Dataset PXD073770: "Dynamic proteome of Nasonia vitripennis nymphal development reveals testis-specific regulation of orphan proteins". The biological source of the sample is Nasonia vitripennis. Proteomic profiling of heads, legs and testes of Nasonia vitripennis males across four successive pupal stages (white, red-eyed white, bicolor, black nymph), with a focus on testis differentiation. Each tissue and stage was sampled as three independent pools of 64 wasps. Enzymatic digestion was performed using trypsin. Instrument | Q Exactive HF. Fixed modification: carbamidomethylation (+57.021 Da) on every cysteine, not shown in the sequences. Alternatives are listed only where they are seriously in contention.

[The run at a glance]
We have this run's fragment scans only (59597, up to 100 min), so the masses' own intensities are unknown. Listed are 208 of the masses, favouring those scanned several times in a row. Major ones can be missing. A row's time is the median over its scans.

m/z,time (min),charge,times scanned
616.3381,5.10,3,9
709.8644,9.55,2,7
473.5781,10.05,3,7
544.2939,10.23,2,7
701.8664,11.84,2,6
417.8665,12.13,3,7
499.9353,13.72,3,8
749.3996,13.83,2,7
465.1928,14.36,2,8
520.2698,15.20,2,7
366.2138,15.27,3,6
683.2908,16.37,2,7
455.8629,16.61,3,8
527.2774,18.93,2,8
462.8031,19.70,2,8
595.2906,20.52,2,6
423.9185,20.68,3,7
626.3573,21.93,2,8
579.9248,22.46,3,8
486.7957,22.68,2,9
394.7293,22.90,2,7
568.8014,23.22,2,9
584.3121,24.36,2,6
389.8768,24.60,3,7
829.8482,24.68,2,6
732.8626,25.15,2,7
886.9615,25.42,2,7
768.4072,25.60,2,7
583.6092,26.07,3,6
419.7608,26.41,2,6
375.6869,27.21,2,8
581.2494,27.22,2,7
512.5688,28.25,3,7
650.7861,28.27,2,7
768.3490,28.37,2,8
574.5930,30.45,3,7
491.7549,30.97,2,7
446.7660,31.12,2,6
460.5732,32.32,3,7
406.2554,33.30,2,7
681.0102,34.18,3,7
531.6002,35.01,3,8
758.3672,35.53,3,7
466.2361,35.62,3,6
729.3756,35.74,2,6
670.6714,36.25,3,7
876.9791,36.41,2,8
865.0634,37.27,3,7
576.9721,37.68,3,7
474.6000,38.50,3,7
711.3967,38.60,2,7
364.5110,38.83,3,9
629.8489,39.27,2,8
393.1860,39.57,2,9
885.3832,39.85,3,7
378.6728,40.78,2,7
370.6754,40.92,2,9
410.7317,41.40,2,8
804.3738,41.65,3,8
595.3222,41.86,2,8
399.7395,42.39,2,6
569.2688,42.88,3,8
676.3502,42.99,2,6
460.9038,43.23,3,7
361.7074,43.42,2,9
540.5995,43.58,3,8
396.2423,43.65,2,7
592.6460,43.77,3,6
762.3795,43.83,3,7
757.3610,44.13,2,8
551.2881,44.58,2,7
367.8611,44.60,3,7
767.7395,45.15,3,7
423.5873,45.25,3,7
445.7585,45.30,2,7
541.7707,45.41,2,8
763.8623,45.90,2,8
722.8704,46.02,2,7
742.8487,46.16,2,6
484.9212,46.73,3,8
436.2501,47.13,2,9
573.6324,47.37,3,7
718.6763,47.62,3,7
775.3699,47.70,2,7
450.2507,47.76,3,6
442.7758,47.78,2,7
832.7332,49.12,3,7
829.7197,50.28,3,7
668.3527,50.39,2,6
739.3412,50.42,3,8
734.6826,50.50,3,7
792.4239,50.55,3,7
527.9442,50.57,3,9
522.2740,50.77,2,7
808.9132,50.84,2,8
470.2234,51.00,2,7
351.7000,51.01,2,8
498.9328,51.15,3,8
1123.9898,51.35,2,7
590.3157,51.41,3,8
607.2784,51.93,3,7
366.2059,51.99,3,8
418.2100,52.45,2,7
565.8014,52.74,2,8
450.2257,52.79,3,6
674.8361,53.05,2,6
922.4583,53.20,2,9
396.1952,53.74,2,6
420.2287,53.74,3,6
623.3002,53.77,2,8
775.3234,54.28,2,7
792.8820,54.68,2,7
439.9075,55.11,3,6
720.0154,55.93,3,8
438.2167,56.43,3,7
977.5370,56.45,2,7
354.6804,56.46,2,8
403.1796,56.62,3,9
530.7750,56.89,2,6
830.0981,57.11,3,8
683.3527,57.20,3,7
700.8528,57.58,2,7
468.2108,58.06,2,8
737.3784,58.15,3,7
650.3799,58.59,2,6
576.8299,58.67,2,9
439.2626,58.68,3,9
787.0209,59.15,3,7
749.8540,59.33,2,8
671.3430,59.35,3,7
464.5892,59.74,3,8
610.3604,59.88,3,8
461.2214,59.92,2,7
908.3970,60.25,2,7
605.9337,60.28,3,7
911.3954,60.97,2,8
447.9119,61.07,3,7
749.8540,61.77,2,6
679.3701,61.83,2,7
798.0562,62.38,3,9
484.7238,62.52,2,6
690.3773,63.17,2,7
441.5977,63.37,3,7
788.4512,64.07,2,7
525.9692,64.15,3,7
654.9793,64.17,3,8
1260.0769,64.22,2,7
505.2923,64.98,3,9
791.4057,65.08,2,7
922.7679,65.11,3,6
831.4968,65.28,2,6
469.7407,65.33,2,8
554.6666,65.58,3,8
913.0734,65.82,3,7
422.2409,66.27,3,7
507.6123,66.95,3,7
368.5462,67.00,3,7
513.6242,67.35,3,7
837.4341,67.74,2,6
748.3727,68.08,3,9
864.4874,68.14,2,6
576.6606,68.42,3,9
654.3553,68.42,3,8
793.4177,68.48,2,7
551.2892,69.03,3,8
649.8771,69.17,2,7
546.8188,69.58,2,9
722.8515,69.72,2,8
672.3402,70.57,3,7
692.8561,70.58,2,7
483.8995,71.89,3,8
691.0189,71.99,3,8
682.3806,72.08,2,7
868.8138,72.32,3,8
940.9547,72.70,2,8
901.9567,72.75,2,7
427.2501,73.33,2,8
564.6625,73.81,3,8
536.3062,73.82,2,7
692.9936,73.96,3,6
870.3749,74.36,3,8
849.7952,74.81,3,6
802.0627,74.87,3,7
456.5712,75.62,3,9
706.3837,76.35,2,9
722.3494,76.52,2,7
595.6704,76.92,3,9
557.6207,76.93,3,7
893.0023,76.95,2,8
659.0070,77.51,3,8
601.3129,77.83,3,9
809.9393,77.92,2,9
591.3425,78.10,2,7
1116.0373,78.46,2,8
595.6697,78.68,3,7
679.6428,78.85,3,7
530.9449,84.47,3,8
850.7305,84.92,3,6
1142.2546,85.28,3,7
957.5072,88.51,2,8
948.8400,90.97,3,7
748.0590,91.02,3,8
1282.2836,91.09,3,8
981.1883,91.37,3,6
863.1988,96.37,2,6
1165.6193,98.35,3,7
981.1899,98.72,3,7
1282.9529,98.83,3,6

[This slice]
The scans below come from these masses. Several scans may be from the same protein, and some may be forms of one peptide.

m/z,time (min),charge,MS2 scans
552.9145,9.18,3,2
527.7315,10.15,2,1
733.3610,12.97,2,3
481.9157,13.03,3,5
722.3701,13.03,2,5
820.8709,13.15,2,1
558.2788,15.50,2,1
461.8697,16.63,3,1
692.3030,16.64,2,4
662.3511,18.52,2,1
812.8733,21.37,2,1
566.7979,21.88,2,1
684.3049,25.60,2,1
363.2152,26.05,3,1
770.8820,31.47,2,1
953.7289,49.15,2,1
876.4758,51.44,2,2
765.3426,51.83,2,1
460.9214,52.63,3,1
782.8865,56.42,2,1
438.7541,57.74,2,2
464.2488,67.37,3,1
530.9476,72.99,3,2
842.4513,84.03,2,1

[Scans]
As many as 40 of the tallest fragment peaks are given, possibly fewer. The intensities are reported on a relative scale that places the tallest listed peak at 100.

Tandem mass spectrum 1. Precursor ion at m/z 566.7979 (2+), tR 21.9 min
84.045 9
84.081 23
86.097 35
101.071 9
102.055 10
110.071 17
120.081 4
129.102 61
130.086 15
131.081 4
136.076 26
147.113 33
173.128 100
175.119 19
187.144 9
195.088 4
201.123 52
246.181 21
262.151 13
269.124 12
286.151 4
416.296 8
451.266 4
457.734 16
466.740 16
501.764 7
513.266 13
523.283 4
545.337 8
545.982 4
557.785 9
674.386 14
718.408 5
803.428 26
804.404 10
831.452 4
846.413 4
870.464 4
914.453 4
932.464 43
Suggested sequence: SLEEEELRK
Certainty: confident
Protein: RRM domain-containing protein (A0A7M7T9M4)
Matched peaks: [(147.113, "y1"), (416.296, "y3"), (545.337, "y4"), (674.386, "y5"), (803.428, "y6"), (932.464, "y7"), (466.740, "y7²⁺"), (523.283, "y8²⁺"), (201.123, "b2"), (129.102, "y1-H2O"), (130.086, "y1-NH3"), (914.453, "y7-H2O"), (457.734, "y7-H2O²⁺"), (173.128, "a2"), (557.785, "p-H2O²⁺"), (84.045, "E-H2O immonium"), (84.081, "K-NH3 immonium"), (86.097, "L/I immonium"), (102.055, "E immonium")]

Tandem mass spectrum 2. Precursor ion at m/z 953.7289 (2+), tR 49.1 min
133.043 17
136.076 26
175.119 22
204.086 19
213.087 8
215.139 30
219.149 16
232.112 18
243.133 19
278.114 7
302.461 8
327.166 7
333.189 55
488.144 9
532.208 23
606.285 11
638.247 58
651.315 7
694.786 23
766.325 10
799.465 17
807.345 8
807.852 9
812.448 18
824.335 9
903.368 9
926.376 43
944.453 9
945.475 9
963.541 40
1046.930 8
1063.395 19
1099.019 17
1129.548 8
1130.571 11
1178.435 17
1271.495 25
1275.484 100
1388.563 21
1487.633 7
Suggested sequence: no confident match

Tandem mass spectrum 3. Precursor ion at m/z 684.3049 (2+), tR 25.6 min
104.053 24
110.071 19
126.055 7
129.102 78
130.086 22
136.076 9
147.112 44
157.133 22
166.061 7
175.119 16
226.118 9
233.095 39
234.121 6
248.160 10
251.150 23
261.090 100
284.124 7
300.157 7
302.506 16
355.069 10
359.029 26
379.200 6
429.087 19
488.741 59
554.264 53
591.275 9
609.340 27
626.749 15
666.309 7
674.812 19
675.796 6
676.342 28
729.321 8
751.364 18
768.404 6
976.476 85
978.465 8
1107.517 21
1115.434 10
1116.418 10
Suggested sequence: MEMPQKDEMTK
Certainty: confident
Protein: Uncharacterized protein (A0A7M7IMA8)
Matched peaks: [(147.112, "y1"), (248.160, "y2"), (379.200, "y3"), (751.364, "y6"), (976.476, "y8"), (488.741, "y8²⁺"), (1107.517, "y9"), (554.264, "y9²⁺"), (261.090, "b2"), (129.102, "y1-H2O"), (130.086, "y1-NH3"), (233.095, "a2"), (675.796, "p-NH3²⁺"), (226.118, "PQ internal"), (729.321, "PQKDEM internal"), (104.053, "M immonium")]

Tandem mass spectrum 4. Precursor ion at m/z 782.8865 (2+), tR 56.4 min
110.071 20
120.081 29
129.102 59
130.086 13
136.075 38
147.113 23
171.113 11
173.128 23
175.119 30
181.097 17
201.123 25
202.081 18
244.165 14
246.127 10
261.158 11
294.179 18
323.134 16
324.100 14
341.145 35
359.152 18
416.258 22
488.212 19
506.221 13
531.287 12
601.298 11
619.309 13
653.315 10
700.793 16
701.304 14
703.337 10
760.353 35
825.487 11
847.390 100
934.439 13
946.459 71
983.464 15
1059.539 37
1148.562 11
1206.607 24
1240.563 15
Suggested sequence: ETQFLVSGGDDGAIR
Certainty: confident
Protein: Glutamate-rich WD repeat-containing protein 1 (100117224, A0A7M7QG19)
Matched peaks: [(175.119, "y1"), (416.258, "y4"), (531.287, "y5"), (703.337, "y7"), (760.353, "y8"), (847.390, "y9"), (946.459, "y10"), (1059.539, "y11"), (1206.607, "y12"), (359.152, "b3"), (506.221, "b4"), (619.309, "b5"), (341.145, "b3-H2O"), (488.212, "b4-H2O"), (601.298, "b5-H2O"), (202.081, "SGG internal"), (261.158, "FL internal"), (120.081, "F immonium")]

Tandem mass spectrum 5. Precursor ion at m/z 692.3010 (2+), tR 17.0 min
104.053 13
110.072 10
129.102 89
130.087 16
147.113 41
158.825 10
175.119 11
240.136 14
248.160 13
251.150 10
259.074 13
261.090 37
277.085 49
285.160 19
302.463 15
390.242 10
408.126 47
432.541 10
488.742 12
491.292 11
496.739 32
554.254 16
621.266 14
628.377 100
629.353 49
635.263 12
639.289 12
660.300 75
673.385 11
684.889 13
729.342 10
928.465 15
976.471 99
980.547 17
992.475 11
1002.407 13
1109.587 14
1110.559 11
Against scan 3, the neutral mass is about 15.99 Da heavier. Shared peaks include scan 3's y1, y2, y8 and y8²⁺. Shifted by that mass: scan 3's b2 to 277.085.
Suggested sequence: M(+15.99)EMPQKDEMTK
Certainty: probable
Competing matches: MEM(+15.99)PQKDEMTK - unlikely
The peaks do not settle the modification site.
Protein: Uncharacterized protein (A0A7M7IMA8)
Matched peaks (best match): [(147.113, "y1"), (248.160, "y2"), (976.471, "y8"), (488.742, "y8²⁺"), (277.085, "b2"), (408.126, "b3"), (129.102, "y1-H2O"), (130.087, "y1-NH3"), (259.074, "b2-H2O"), (660.300, "p-CH4SO²⁺"), (104.053, "M immonium")]

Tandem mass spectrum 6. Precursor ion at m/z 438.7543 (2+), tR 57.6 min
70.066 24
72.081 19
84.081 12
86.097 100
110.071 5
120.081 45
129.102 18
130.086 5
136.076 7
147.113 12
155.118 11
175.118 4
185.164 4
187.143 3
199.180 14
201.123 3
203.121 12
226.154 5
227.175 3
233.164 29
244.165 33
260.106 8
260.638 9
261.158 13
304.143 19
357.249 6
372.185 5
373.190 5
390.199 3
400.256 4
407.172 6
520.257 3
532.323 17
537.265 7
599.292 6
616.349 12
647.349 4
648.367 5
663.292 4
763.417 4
Suggested sequence: LFCVLPK
Certainty: confident
Protein: RRM domain-containing protein (A0A7M7T9M4)
Matched peaks: [(147.113, "y1"), (244.165, "y2"), (357.249, "y3"), (616.349, "y5"), (763.417, "y6"), (261.158, "b2"), (520.257, "b4"), (129.102, "y1-H2O"), (130.086, "y1-NH3"), (226.154, "y2-H2O"), (233.164, "a2"), (260.106, "CV internal"), (373.190, "CVL internal"), (407.172, "FCV internal"), (70.066, "P immonium"), (72.081, "V immonium"), (84.081, "K-NH3 immonium"), (86.097, "L/I immonium"), (120.081, "F immonium")]

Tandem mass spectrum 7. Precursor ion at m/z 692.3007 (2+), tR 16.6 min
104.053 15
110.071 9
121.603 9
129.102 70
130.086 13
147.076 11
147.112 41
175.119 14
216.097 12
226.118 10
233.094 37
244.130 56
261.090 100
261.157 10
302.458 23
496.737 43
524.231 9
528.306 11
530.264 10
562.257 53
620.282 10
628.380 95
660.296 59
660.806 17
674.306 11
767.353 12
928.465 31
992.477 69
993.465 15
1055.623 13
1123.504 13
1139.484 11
Compared with scan 3, this peptide measures about 15.99 Da heavier. Shared peaks include that scan's b2 and y1. Shifted by that mass, divided by the ion's charge: that scan's y6 to 767.353, y8 to 992.477, y8²⁺ to 496.737, y9 to 1123.504, y9²⁺ to 562.257.
Suggested sequence: MEMPQKDEM(+15.99)TK
Certainty: confident
Protein: Uncharacterized protein (A0A7M7IMA8)
Matched peaks: [(147.112, "y1"), (524.231, "y4"), (767.353, "y6"), (992.477, "y8"), (496.737, "y8²⁺"), (1123.504, "y9"), (562.257, "y9²⁺"), (261.090, "b2"), (129.102, "y1-H2O"), (130.086, "y1-NH3"), (928.465, "y8-CH4SO"), (233.094, "a2"), (660.296, "p-CH4SO²⁺"), (226.118, "PQ internal"), (244.130, "KD internal"), (104.053, "M immonium")]

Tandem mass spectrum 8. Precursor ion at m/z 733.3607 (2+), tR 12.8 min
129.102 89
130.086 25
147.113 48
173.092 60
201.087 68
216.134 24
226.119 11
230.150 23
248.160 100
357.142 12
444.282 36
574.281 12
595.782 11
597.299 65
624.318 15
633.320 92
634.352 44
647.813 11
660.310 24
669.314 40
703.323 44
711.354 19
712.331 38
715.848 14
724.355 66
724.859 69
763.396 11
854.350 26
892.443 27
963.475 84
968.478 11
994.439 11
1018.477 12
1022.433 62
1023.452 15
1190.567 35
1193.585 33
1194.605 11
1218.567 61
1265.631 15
Suggested sequence: AESSKAEEPAPVTK with a sodium ion in place of a proton (+21.982 Da) (unlocalised)
Certainty: probable
Protein: Uncharacterized protein (A0A7M7IMA8)
Matched peaks: [(147.113, "y1"), (248.160, "y2"), (444.282, "y4"), (763.396, "y7"), (892.443, "y8"), (963.475, "y9"), (1265.631, "y12"), (633.320, "y12²⁺"), (201.087, "b2"), (574.281, "b6"), (703.323, "b7"), (854.350, "b8"), (1022.433, "b10"), (1218.567, "b12"), (660.310, "b13²⁺"), (129.102, "y1-H2O"), (130.086, "y1-NH3"), (230.150, "y2-H2O"), (624.318, "y12-H2O²⁺"), (357.142, "b4-H2O"), (173.092, "a2"), (994.439, "a10"), (1190.567, "a12"), (724.355, "p-H2O²⁺"), (216.134, "SK internal"), (724.859, "p-H2O²⁺ 13C")]

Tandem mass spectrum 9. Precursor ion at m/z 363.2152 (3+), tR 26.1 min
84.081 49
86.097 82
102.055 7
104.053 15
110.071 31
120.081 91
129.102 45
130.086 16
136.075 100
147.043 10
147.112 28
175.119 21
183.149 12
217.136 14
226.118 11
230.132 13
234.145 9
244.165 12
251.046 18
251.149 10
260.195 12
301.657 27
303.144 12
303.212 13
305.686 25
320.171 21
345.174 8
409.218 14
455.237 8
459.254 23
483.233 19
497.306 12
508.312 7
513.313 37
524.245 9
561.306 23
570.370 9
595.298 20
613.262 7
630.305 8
Suggested sequence: MLSSVGRPIK
Certainty: probable
Protein: RRM domain-containing protein (A0A7M7T9M4)
Matched peaks: [(147.112, "y1"), (260.195, "y2"), (570.370, "y5"), (129.102, "y1-H2O"), (130.086, "y1-NH3"), (217.136, "a2"), (84.081, "K-NH3 immonium"), (86.097, "L/I immonium"), (104.053, "M immonium")]

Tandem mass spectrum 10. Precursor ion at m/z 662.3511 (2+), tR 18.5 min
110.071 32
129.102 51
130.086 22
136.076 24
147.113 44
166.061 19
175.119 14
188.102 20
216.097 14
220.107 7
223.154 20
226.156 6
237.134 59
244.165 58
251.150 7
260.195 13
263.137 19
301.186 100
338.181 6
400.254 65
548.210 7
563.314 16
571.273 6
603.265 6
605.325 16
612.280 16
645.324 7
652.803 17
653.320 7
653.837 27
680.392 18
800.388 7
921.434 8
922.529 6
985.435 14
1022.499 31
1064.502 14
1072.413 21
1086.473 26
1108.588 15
Suggested sequence: NTGENKGVTYIK
Certainty: confident
Protein: RRM domain-containing protein (A0A7M7T9M4)
Matched peaks: [(147.113, "y1"), (260.195, "y2"), (680.392, "y6"), (922.529, "y8"), (1108.588, "y10"), (605.325, "y11²⁺"), (216.097, "b2"), (800.388, "b8"), (1064.502, "b10"), (129.102, "y1-H2O"), (130.086, "y1-NH3"), (188.102, "a2"), (653.837, "p-NH3²⁺"), (136.076, "Y immonium")]

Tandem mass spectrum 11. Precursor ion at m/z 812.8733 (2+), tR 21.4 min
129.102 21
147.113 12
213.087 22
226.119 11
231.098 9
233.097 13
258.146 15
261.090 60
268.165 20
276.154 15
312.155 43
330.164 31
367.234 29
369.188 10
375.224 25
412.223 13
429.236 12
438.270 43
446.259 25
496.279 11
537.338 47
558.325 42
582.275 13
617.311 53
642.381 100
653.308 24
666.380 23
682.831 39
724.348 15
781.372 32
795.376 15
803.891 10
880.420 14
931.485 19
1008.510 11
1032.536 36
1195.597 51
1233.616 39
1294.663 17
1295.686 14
Relative to scan 3, the neutral mass is about 257.14 Da heavier. The peaks in common include scan 3's b2 and y1. Shifted by that mass, divided by the ion's charge: that scan's y6 to 1008.510 (y8 here), y8 to 1233.616 (y10 here), y8²⁺ to 617.311 (y10²⁺ here), y9²⁺ to 682.831 (y11²⁺ here).
Suggested sequence: MEMPQKDEMTKEK
Certainty: confident
Protein: Uncharacterized protein (A0A7M7IMA8)
Matched peaks: [(147.113, "y1"), (276.154, "y2"), (1008.510, "y8"), (1233.616, "y10"), (617.311, "y10²⁺"), (682.831, "y11²⁺"), (261.090, "b2"), (129.102, "y1-H2O"), (258.146, "y2-H2O"), (233.097, "a2")]

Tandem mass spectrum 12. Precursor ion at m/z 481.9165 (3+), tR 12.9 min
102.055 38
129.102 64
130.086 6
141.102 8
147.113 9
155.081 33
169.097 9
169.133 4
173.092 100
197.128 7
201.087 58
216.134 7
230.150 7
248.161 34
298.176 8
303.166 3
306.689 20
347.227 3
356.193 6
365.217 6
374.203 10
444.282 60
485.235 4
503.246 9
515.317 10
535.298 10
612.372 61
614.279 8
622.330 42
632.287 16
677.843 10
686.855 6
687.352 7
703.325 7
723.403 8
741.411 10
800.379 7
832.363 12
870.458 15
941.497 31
Compared with scan 8, the neutral mass is about 21.98 Da lighter. The peaks in common include that scan's b2, b7, y1, y2 and y4. Moved by the same mass, divided by the ion's charge: that scan's b8 to 832.363, y7 to 741.411, y8 to 870.458, y9 to 941.497, y12²⁺ to 622.330.
Suggested sequence: AESSKAEEPAPVTK
Certainty: confident
Protein: Uncharacterized protein (A0A7M7IMA8)
Matched peaks: [(147.113, "y1"), (248.161, "y2"), (347.227, "y3"), (444.282, "y4"), (515.317, "y5"), (612.372, "y6"), (306.689, "y6²⁺"), (741.411, "y7"), (870.458, "y8"), (941.497, "y9"), (535.298, "y10²⁺"), (622.330, "y12²⁺"), (686.855, "y13²⁺"), (201.087, "b2"), (503.246, "b5"), (703.325, "b7"), (832.363, "b8"), (129.102, "y1-H2O"), (130.086, "y1-NH3"), (230.150, "y2-H2O"), (298.176, "y6-NH3²⁺"), (723.403, "y7-H2O"), (677.843, "y13-H2O²⁺"), (485.235, "b5-H2O"), (173.092, "a2"), (141.102, "PA-CO internal"), (169.097, "PA internal"), (169.133, "PV-CO internal"), (197.128, "PV internal"), (216.134, "SK internal"), (303.166, "SSK internal"), (365.217, "PAPV internal"), (374.203, "SSKA internal"), (102.055, "E immonium"), (687.352, "y13²⁺ 13C")]

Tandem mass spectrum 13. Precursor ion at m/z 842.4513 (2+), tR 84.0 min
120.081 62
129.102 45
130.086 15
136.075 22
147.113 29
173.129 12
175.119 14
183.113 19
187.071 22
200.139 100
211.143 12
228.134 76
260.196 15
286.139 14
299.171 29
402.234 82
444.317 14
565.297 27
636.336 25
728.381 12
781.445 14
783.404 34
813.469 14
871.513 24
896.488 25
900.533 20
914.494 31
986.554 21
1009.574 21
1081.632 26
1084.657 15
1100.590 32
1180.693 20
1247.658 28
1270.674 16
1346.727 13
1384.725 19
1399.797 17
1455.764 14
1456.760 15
Suggested sequence: NLANGGFLLFAYPSAK isolated at M+1
Certainty: confident
Protein: Uncharacterized protein (107981683, A0A7M7ITP9)
Matched peaks: [(147.113, "y1"), (402.234, "y4"), (565.297, "y5"), (636.336, "y6"), (783.404, "y7"), (896.488, "y8"), (1009.574, "y9"), (1270.674, "y12"), (1384.725, "y13"), (1455.764, "y14"), (728.381, "y14²⁺"), (228.134, "b2"), (299.171, "b3"), (129.102, "y1-H2O"), (130.086, "y1-NH3"), (1100.590, "b11-H2O"), (200.139, "a2"), (120.081, "F immonium"), (136.075, "Y immonium"), (1456.760, "y14 13C")]

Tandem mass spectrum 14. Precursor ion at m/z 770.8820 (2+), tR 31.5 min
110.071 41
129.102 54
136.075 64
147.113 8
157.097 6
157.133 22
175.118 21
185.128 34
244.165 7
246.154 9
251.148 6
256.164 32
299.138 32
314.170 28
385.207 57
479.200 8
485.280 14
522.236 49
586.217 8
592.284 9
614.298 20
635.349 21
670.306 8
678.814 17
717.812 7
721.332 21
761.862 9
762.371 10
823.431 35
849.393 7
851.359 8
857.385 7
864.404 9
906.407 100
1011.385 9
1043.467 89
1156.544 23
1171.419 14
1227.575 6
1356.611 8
Suggested sequence: AIEALHGQEICGSR
Certainty: confident
Protein: RRM domain-containing protein (A0A7M7T9M4)
Matched peaks: [(175.118, "y1"), (479.200, "y4"), (592.284, "y5"), (721.332, "y6"), (849.393, "y7"), (906.407, "y8"), (1043.467, "y9"), (522.236, "y9²⁺"), (1156.544, "y10"), (1227.575, "y11"), (614.298, "y11²⁺"), (1356.611, "y12"), (678.814, "y12²⁺"), (185.128, "b2"), (314.170, "b3"), (385.207, "b4"), (635.349, "b6"), (670.306, "y12-NH3²⁺"), (157.133, "a2"), (761.862, "p-H2O²⁺"), (762.371, "p-NH3²⁺"), (251.148, "LH internal"), (110.071, "H immonium")]

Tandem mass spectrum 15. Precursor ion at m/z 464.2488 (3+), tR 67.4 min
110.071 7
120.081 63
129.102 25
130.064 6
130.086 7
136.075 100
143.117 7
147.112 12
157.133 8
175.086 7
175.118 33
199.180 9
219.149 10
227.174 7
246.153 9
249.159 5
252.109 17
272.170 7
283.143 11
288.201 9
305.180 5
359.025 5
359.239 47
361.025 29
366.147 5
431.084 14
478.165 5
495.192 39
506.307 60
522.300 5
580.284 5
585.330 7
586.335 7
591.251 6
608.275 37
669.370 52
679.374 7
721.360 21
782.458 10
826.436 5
Suggested sequence: NHNELLYFALR isolated at M+1
Certainty: probable
Competing matches: (+42.01)-M(+15.99)GLKHPYFLAR - unlikely
More than one sequence is compatible with the scan.
Protein: DNA replication licensing factor MCM2 (A0A7M7LQN2)
Matched peaks (best match): [(175.118, "y1"), (288.201, "y2"), (359.239, "y3"), (506.307, "y4"), (669.370, "y5"), (782.458, "y6"), (252.109, "b2"), (366.147, "b3"), (495.192, "b4"), (608.275, "b5"), (721.360, "b6"), (478.165, "b4-NH3"), (591.251, "b5-NH3"), (580.284, "a5"), (199.180, "LL-CO internal"), (227.174, "LL internal"), (110.071, "H immonium"), (120.081, "F immonium"), (136.075, "Y immonium")]

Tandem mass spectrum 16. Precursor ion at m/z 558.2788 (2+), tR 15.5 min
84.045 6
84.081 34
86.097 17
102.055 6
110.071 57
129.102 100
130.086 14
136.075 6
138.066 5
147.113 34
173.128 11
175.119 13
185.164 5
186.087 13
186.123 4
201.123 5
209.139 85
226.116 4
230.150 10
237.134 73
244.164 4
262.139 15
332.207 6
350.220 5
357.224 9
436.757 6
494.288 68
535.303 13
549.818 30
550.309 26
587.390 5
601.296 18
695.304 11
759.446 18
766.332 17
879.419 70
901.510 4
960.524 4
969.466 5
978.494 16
Suggested sequence: HVLASCSVDK
Certainty: confident
Protein: Glutamate-rich WD repeat-containing protein 1 (100117224, A0A7M7QG19)
Matched peaks: [(147.113, "y1"), (262.139, "y2"), (695.304, "y6"), (766.332, "y7"), (879.419, "y8"), (978.494, "y9"), (237.134, "b2"), (350.220, "b3"), (129.102, "y1-H2O"), (130.086, "y1-NH3"), (332.207, "b3-H2O"), (209.139, "a2"), (84.081, "K-NH3 immonium"), (86.097, "L/I immonium"), (110.071, "H immonium")]

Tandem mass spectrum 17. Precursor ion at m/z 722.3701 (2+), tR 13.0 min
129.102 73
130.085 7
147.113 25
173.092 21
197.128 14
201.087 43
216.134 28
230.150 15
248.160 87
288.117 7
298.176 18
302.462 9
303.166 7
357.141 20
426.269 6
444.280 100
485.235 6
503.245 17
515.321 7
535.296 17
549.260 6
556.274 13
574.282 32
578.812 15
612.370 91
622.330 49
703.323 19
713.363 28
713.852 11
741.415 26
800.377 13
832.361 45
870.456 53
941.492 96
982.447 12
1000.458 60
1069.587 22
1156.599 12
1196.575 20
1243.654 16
Same neutral mass as scan 12, in a different charge state and at about the same time. Recurring here: scan 12's y4, y5, y6, y7, y8, y9, y10²⁺ and y12²⁺.
Suggested sequence: AESSKAEEPAPVTK
Certainty: confident
Protein: Uncharacterized protein (A0A7M7IMA8)
Matched peaks: [(147.113, "y1"), (248.160, "y2"), (444.280, "y4"), (515.321, "y5"), (612.370, "y6"), (741.415, "y7"), (870.456, "y8"), (941.492, "y9"), (1069.587, "y10"), (535.296, "y10²⁺"), (578.812, "y11²⁺"), (1243.654, "y12"), (622.330, "y12²⁺"), (201.087, "b2"), (288.117, "b3"), (503.245, "b5"), (574.282, "b6"), (703.323, "b7"), (832.361, "b8"), (1000.458, "b10"), (549.260, "b11²⁺"), (1196.575, "b12"), (129.102, "y1-H2O"), (130.085, "y1-NH3"), (230.150, "y2-H2O"), (426.269, "y4-H2O"), (357.141, "b4-H2O"), (485.235, "b5-H2O"), (556.274, "b6-H2O"), (982.447, "b10-H2O"), (173.092, "a2"), (713.363, "p-H2O²⁺"), (713.852, "p-NH3²⁺"), (197.128, "PV internal"), (216.134, "SK internal"), (298.176, "PVT internal"), (303.166, "SSK internal")]

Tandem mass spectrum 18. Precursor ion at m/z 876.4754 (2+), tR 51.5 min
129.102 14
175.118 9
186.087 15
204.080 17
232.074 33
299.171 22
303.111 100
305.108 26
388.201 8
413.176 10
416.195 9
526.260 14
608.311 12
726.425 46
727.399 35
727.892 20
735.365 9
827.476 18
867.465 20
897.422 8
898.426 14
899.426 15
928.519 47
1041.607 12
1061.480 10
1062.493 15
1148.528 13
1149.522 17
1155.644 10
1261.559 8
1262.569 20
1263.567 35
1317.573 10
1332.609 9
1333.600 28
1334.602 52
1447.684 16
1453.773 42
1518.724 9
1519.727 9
Suggested sequence: QGIPSNNITTPGGVVAAR
Certainty: probable
Protein: RRM domain-containing protein (A0A7M7T9M4)
Matched peaks: [(175.118, "y1"), (726.425, "y8"), (827.476, "y9"), (928.519, "y10"), (1041.607, "y11"), (1155.644, "y12"), (1453.773, "y15"), (186.087, "b2"), (299.171, "b3"), (867.465, "p-H2O²⁺"), (413.176, "PSNN internal"), (526.260, "PSNNI internal")]

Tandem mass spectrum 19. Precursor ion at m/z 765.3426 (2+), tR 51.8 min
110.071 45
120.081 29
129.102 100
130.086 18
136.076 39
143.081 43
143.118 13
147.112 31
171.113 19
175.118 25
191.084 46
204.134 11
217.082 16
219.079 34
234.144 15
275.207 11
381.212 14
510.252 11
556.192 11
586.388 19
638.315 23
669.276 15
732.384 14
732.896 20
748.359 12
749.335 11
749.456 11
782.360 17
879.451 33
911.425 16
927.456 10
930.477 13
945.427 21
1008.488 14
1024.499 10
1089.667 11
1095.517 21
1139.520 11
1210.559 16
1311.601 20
Suggested sequence: SMTDSELQQEFSK
Certainty: confident
Protein: RRM domain-containing protein (A0A7M7T9M4)
Matched peaks: [(147.112, "y1"), (234.144, "y2"), (381.212, "y3"), (510.252, "y4"), (638.315, "y5"), (879.451, "y7"), (1008.488, "y8"), (1095.517, "y9"), (1210.559, "y10"), (1311.601, "y11"), (219.079, "b2"), (129.102, "y1-H2O"), (130.086, "y1-NH3"), (748.359, "y6-H2O"), (749.335, "y6-NH3"), (191.084, "a2"), (217.082, "TD internal"), (120.081, "F immonium")]

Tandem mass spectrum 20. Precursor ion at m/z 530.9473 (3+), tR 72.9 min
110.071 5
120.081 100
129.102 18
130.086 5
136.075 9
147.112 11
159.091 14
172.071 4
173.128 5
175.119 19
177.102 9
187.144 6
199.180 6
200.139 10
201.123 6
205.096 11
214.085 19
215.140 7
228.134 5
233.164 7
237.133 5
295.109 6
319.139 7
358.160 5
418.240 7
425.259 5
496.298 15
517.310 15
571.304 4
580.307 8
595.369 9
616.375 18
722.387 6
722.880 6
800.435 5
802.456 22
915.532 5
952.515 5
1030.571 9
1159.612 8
Suggested sequence: FGNIEDIWVVKDR
Certainty: confident
Protein: RRM domain-containing protein (A0A7M7T9M4)
Matched peaks: [(175.119, "y1"), (418.240, "y3"), (517.310, "y4"), (616.375, "y5"), (802.456, "y6"), (915.532, "y7"), (1030.571, "y8"), (1159.612, "y9"), (580.307, "y9²⁺"), (722.387, "y12²⁺"), (205.096, "b2"), (319.139, "b3"), (571.304, "y9-H2O²⁺"), (177.102, "a2"), (172.071, "GN internal"), (200.139, "NI-CO internal"), (228.134, "NI internal"), (358.160, "IED internal"), (120.081, "F immonium"), (159.091, "W immonium")]
Probable co-eluting peptide: FM(+15.99)LTEEDLVAHLR (3+, m/z 530.60): b2 295.109, y3 425.259, y4 496.298, y5 595.369, y8 952.515

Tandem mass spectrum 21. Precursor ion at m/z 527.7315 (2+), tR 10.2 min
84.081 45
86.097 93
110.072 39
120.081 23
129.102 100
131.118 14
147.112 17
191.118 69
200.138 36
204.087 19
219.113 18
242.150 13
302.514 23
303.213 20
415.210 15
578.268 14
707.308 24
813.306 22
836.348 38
Suggested sequence: AFEECDRK
Certainty: probable
Protein: RRM domain-containing protein (A0A7M7T9M4)
Matched peaks: [(147.112, "y1"), (303.213, "y2"), (578.268, "y4"), (707.308, "y5"), (836.348, "y6"), (219.113, "b2"), (129.102, "y1-H2O"), (191.118, "a2"), (84.081, "K-NH3 immonium"), (120.081, "F immonium")]

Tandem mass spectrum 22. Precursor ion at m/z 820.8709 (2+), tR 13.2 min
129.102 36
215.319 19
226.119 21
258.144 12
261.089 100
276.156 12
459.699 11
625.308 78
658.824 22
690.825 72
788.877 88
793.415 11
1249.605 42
Compared with scan 11, this peptide measures about 16.00 Da heavier. Recurring here: scan 11's b2 and y2. Moved by the same mass, divided by the ion's charge: scan 11's y10 to 1249.605, y10²⁺ to 625.308, y11²⁺ to 690.825.
Suggested sequence: MEMPQKDEM(+15.99)TKEK
Certainty: probable
Protein: Uncharacterized protein (A0A7M7IMA8)
Matched peaks: [(276.156, "y2"), (1249.605, "y10"), (625.308, "y10²⁺"), (690.825, "y11²⁺"), (261.089, "b2"), (129.102, "y1-H2O"), (258.144, "y2-H2O"), (658.824, "y11-CH4SO²⁺"), (226.119, "PQ internal")]

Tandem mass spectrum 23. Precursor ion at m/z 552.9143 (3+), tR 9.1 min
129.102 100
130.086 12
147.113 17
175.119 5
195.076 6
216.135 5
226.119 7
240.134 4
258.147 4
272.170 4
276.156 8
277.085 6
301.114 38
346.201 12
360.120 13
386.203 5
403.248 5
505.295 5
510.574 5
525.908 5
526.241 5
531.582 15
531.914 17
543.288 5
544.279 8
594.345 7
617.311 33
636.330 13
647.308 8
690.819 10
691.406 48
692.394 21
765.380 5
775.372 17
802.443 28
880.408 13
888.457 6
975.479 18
Against scan 22, this peptide measures about 15.99 Da heavier. Shared peaks include scan 22's y2 and y11²⁺. Moved by the same mass: that scan's b2 to 277.085.
Suggested sequence: M(+15.99)EM(+15.99)PQKDEMTKEK
Certainty: confident
Protein: Uncharacterized protein (A0A7M7IMA8)
Matched peaks: [(147.113, "y1"), (276.156, "y2"), (505.295, "y4"), (636.330, "y5"), (765.380, "y6"), (880.408, "y7"), (617.311, "y10²⁺"), (690.819, "y11²⁺"), (277.085, "b2"), (129.102, "y1-H2O"), (130.086, "y1-NH3"), (258.147, "y2-H2O"), (360.120, "b3-CH4SO"), (531.582, "p-CH4SO³⁺"), (531.914, "p-CH4SO³⁺ 13C")]

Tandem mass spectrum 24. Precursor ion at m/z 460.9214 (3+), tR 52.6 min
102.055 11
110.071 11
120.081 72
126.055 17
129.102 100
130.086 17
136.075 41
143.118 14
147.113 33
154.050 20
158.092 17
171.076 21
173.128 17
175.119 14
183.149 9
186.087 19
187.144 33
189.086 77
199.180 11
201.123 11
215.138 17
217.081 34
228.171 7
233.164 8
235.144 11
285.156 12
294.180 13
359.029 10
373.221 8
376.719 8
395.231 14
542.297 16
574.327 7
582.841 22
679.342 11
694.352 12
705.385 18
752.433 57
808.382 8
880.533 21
Suggested sequence: SENAVKPIFTFK
Certainty: confident
Protein: Glutamate-rich WD repeat-containing protein 1 (100117224, A0A7M7QG19)
Matched peaks: [(147.113, "y1"), (294.180, "y2"), (395.231, "y3"), (542.297, "y4"), (752.433, "y6"), (376.719, "y6²⁺"), (880.533, "y7"), (582.841, "y10²⁺"), (217.081, "b2"), (129.102, "y1-H2O"), (130.086, "y1-NH3"), (574.327, "y10-NH3²⁺"), (189.086, "a2"), (158.092, "NA-CO internal"), (186.087, "NA internal"), (228.171, "VK internal"), (285.156, "NAV internal"), (102.055, "E immonium"), (120.081, "F immonium")]

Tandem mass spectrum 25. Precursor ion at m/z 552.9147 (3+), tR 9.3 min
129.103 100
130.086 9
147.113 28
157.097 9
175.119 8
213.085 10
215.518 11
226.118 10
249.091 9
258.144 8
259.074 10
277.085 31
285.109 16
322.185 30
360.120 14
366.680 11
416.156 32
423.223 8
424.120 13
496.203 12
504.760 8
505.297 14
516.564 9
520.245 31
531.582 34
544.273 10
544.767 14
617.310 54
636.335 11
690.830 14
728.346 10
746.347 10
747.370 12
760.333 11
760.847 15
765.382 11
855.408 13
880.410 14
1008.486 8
The same precursor as scan 23 and at about the same time. The peaks in common include that scan's b2, y1, y4, y5, y6, y7, y10²⁺ and y11²⁺.
Suggested sequence: M(+15.99)EM(+15.99)PQKDEMTKEK
Certainty: confident
Protein: Uncharacterized protein (A0A7M7IMA8)
Matched peaks: [(147.113, "y1"), (505.297, "y4"), (636.335, "y5"), (765.382, "y6"), (880.410, "y7"), (504.760, "y8²⁺"), (617.310, "y10²⁺"), (690.830, "y11²⁺"), (277.085, "b2"), (424.120, "b3"), (129.103, "y1-H2O"), (130.086, "y1-NH3"), (258.144, "y2-H2O"), (747.370, "y6-H2O"), (746.347, "y12-H2O²⁺"), (213.085, "b2-CH4SO"), (259.074, "b2-H2O"), (360.120, "b3-CH4SO"), (249.091, "a2"), (531.582, "p-CH4SO³⁺")]

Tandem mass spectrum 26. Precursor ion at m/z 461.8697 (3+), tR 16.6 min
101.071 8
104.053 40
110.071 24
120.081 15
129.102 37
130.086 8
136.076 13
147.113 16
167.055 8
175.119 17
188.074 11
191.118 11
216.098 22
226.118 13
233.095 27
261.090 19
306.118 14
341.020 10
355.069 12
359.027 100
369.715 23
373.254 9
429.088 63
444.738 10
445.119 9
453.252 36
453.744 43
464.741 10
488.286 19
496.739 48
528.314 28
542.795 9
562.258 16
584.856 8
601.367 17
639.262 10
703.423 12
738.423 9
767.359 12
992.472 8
Same neutral mass as scan 7, at another charge and at about the same time. Shared peaks include that scan's b2, y1, y6, y8, y8²⁺ and y9²⁺.
Suggested sequence: MEMPQKDEM(+15.99)TK
Certainty: confident
Protein: Uncharacterized protein (A0A7M7IMA8)
Matched peaks: [(147.113, "y1"), (639.262, "y5"), (767.359, "y6"), (992.472, "y8"), (496.739, "y8²⁺"), (562.258, "y9²⁺"), (261.090, "b2"), (129.102, "y1-H2O"), (130.086, "y1-NH3"), (464.741, "y8-CH4SO²⁺"), (233.095, "a2"), (101.071, "Q immonium"), (104.053, "M immonium")]

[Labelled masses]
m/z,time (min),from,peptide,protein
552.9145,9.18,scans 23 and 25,M(+15.99)EM(+15.99)PQKDEMTKEK,Uncharacterized protein (A0A7M7IMA8)
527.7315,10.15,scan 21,AFEECDRK,RRM domain-containing protein (A0A7M7T9M4)
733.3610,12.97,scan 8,AESSKAEEPAPVTK with a sodium ion in place of a proton (+21.982 Da) (unlocalised),Uncharacterized protein (A0A7M7IMA8)
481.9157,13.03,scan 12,AESSKAEEPAPVTK,Uncharacterized protein (A0A7M7IMA8)
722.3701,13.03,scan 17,AESSKAEEPAPVTK,Uncharacterized protein (A0A7M7IMA8)
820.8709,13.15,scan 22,MEMPQKDEM(+15.99)TKEK,Uncharacterized protein (A0A7M7IMA8)
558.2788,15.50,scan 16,HVLASCSVDK,Glutamate-rich WD repeat-containing protein 1 (A0A7M7QG19)
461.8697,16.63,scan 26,MEMPQKDEM(+15.99)TK,Uncharacterized protein (A0A7M7IMA8)
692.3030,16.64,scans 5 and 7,MEMPQKDEM(+15.99)TK,Uncharacterized protein (A0A7M7IMA8)
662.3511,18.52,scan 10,NTGENKGVTYIK,RRM domain-containing protein (A0A7M7T9M4)
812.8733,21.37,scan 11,MEMPQKDEMTKEK,Uncharacterized protein (A0A7M7IMA8)
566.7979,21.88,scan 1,SLEEEELRK,RRM domain-containing protein (A0A7M7T9M4)
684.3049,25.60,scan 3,MEMPQKDEMTK,Uncharacterized protein (A0A7M7IMA8)
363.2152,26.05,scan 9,MLSSVGRPIK,RRM domain-containing protein (A0A7M7T9M4)
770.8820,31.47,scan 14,AIEALHGQEICGSR,RRM domain-containing protein (A0A7M7T9M4)
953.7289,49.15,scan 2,unknown,-
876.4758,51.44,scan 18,QGIPSNNITTPGGVVAAR,RRM domain-containing protein (A0A7M7T9M4)
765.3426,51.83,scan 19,SMTDSELQQEFSK,RRM domain-containing protein (A0A7M7T9M4)
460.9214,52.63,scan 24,SENAVKPIFTFK,Glutamate-rich WD repeat-containing protein 1 (A0A7M7QG19)
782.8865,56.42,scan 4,ETQFLVSGGDDGAIR,Glutamate-rich WD repeat-containing protein 1 (A0A7M7QG19)
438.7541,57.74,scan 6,LFCVLPK,RRM domain-containing protein (A0A7M7T9M4)
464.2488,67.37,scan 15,NHNELLYFALR isolated at M+1,DNA replication licensing factor MCM2 (A0A7M7LQN2)
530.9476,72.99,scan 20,FGNIEDIWVVKDR,RRM domain-containing protein (A0A7M7T9M4)
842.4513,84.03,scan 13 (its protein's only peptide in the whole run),NLANGGFLLFAYPSAK isolated at M+1,Uncharacterized protein (A0A7M7ITP9) (rests on one peptide)

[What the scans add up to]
- Scans 1, 6, 9, 10, 14, 18, 19, 20 and 21: 9 peptides of RRM domain-containing protein (A0A7M7T9M4). These scans cover residues 36-44, 49-73, 91-100, 124-143, 178-185, 333-350 and 450-463 of its 489 residues.
- Scans 3, 5, 7, 8, 11, 12, 17, 22, 23, 25 and 26: 3 peptides of Uncharacterized protein (A0A7M7IMA8). These scans cover residues 441-453 and 505-518 of its 524 residues.
- Scans 4, 16 and 24: 3 peptides of Glutamate-rich WD repeat-containing protein 1 (100117224, A0A7M7QG19). These scans cover residues 212-223, 291-300 and 336-350 of its 463 residues.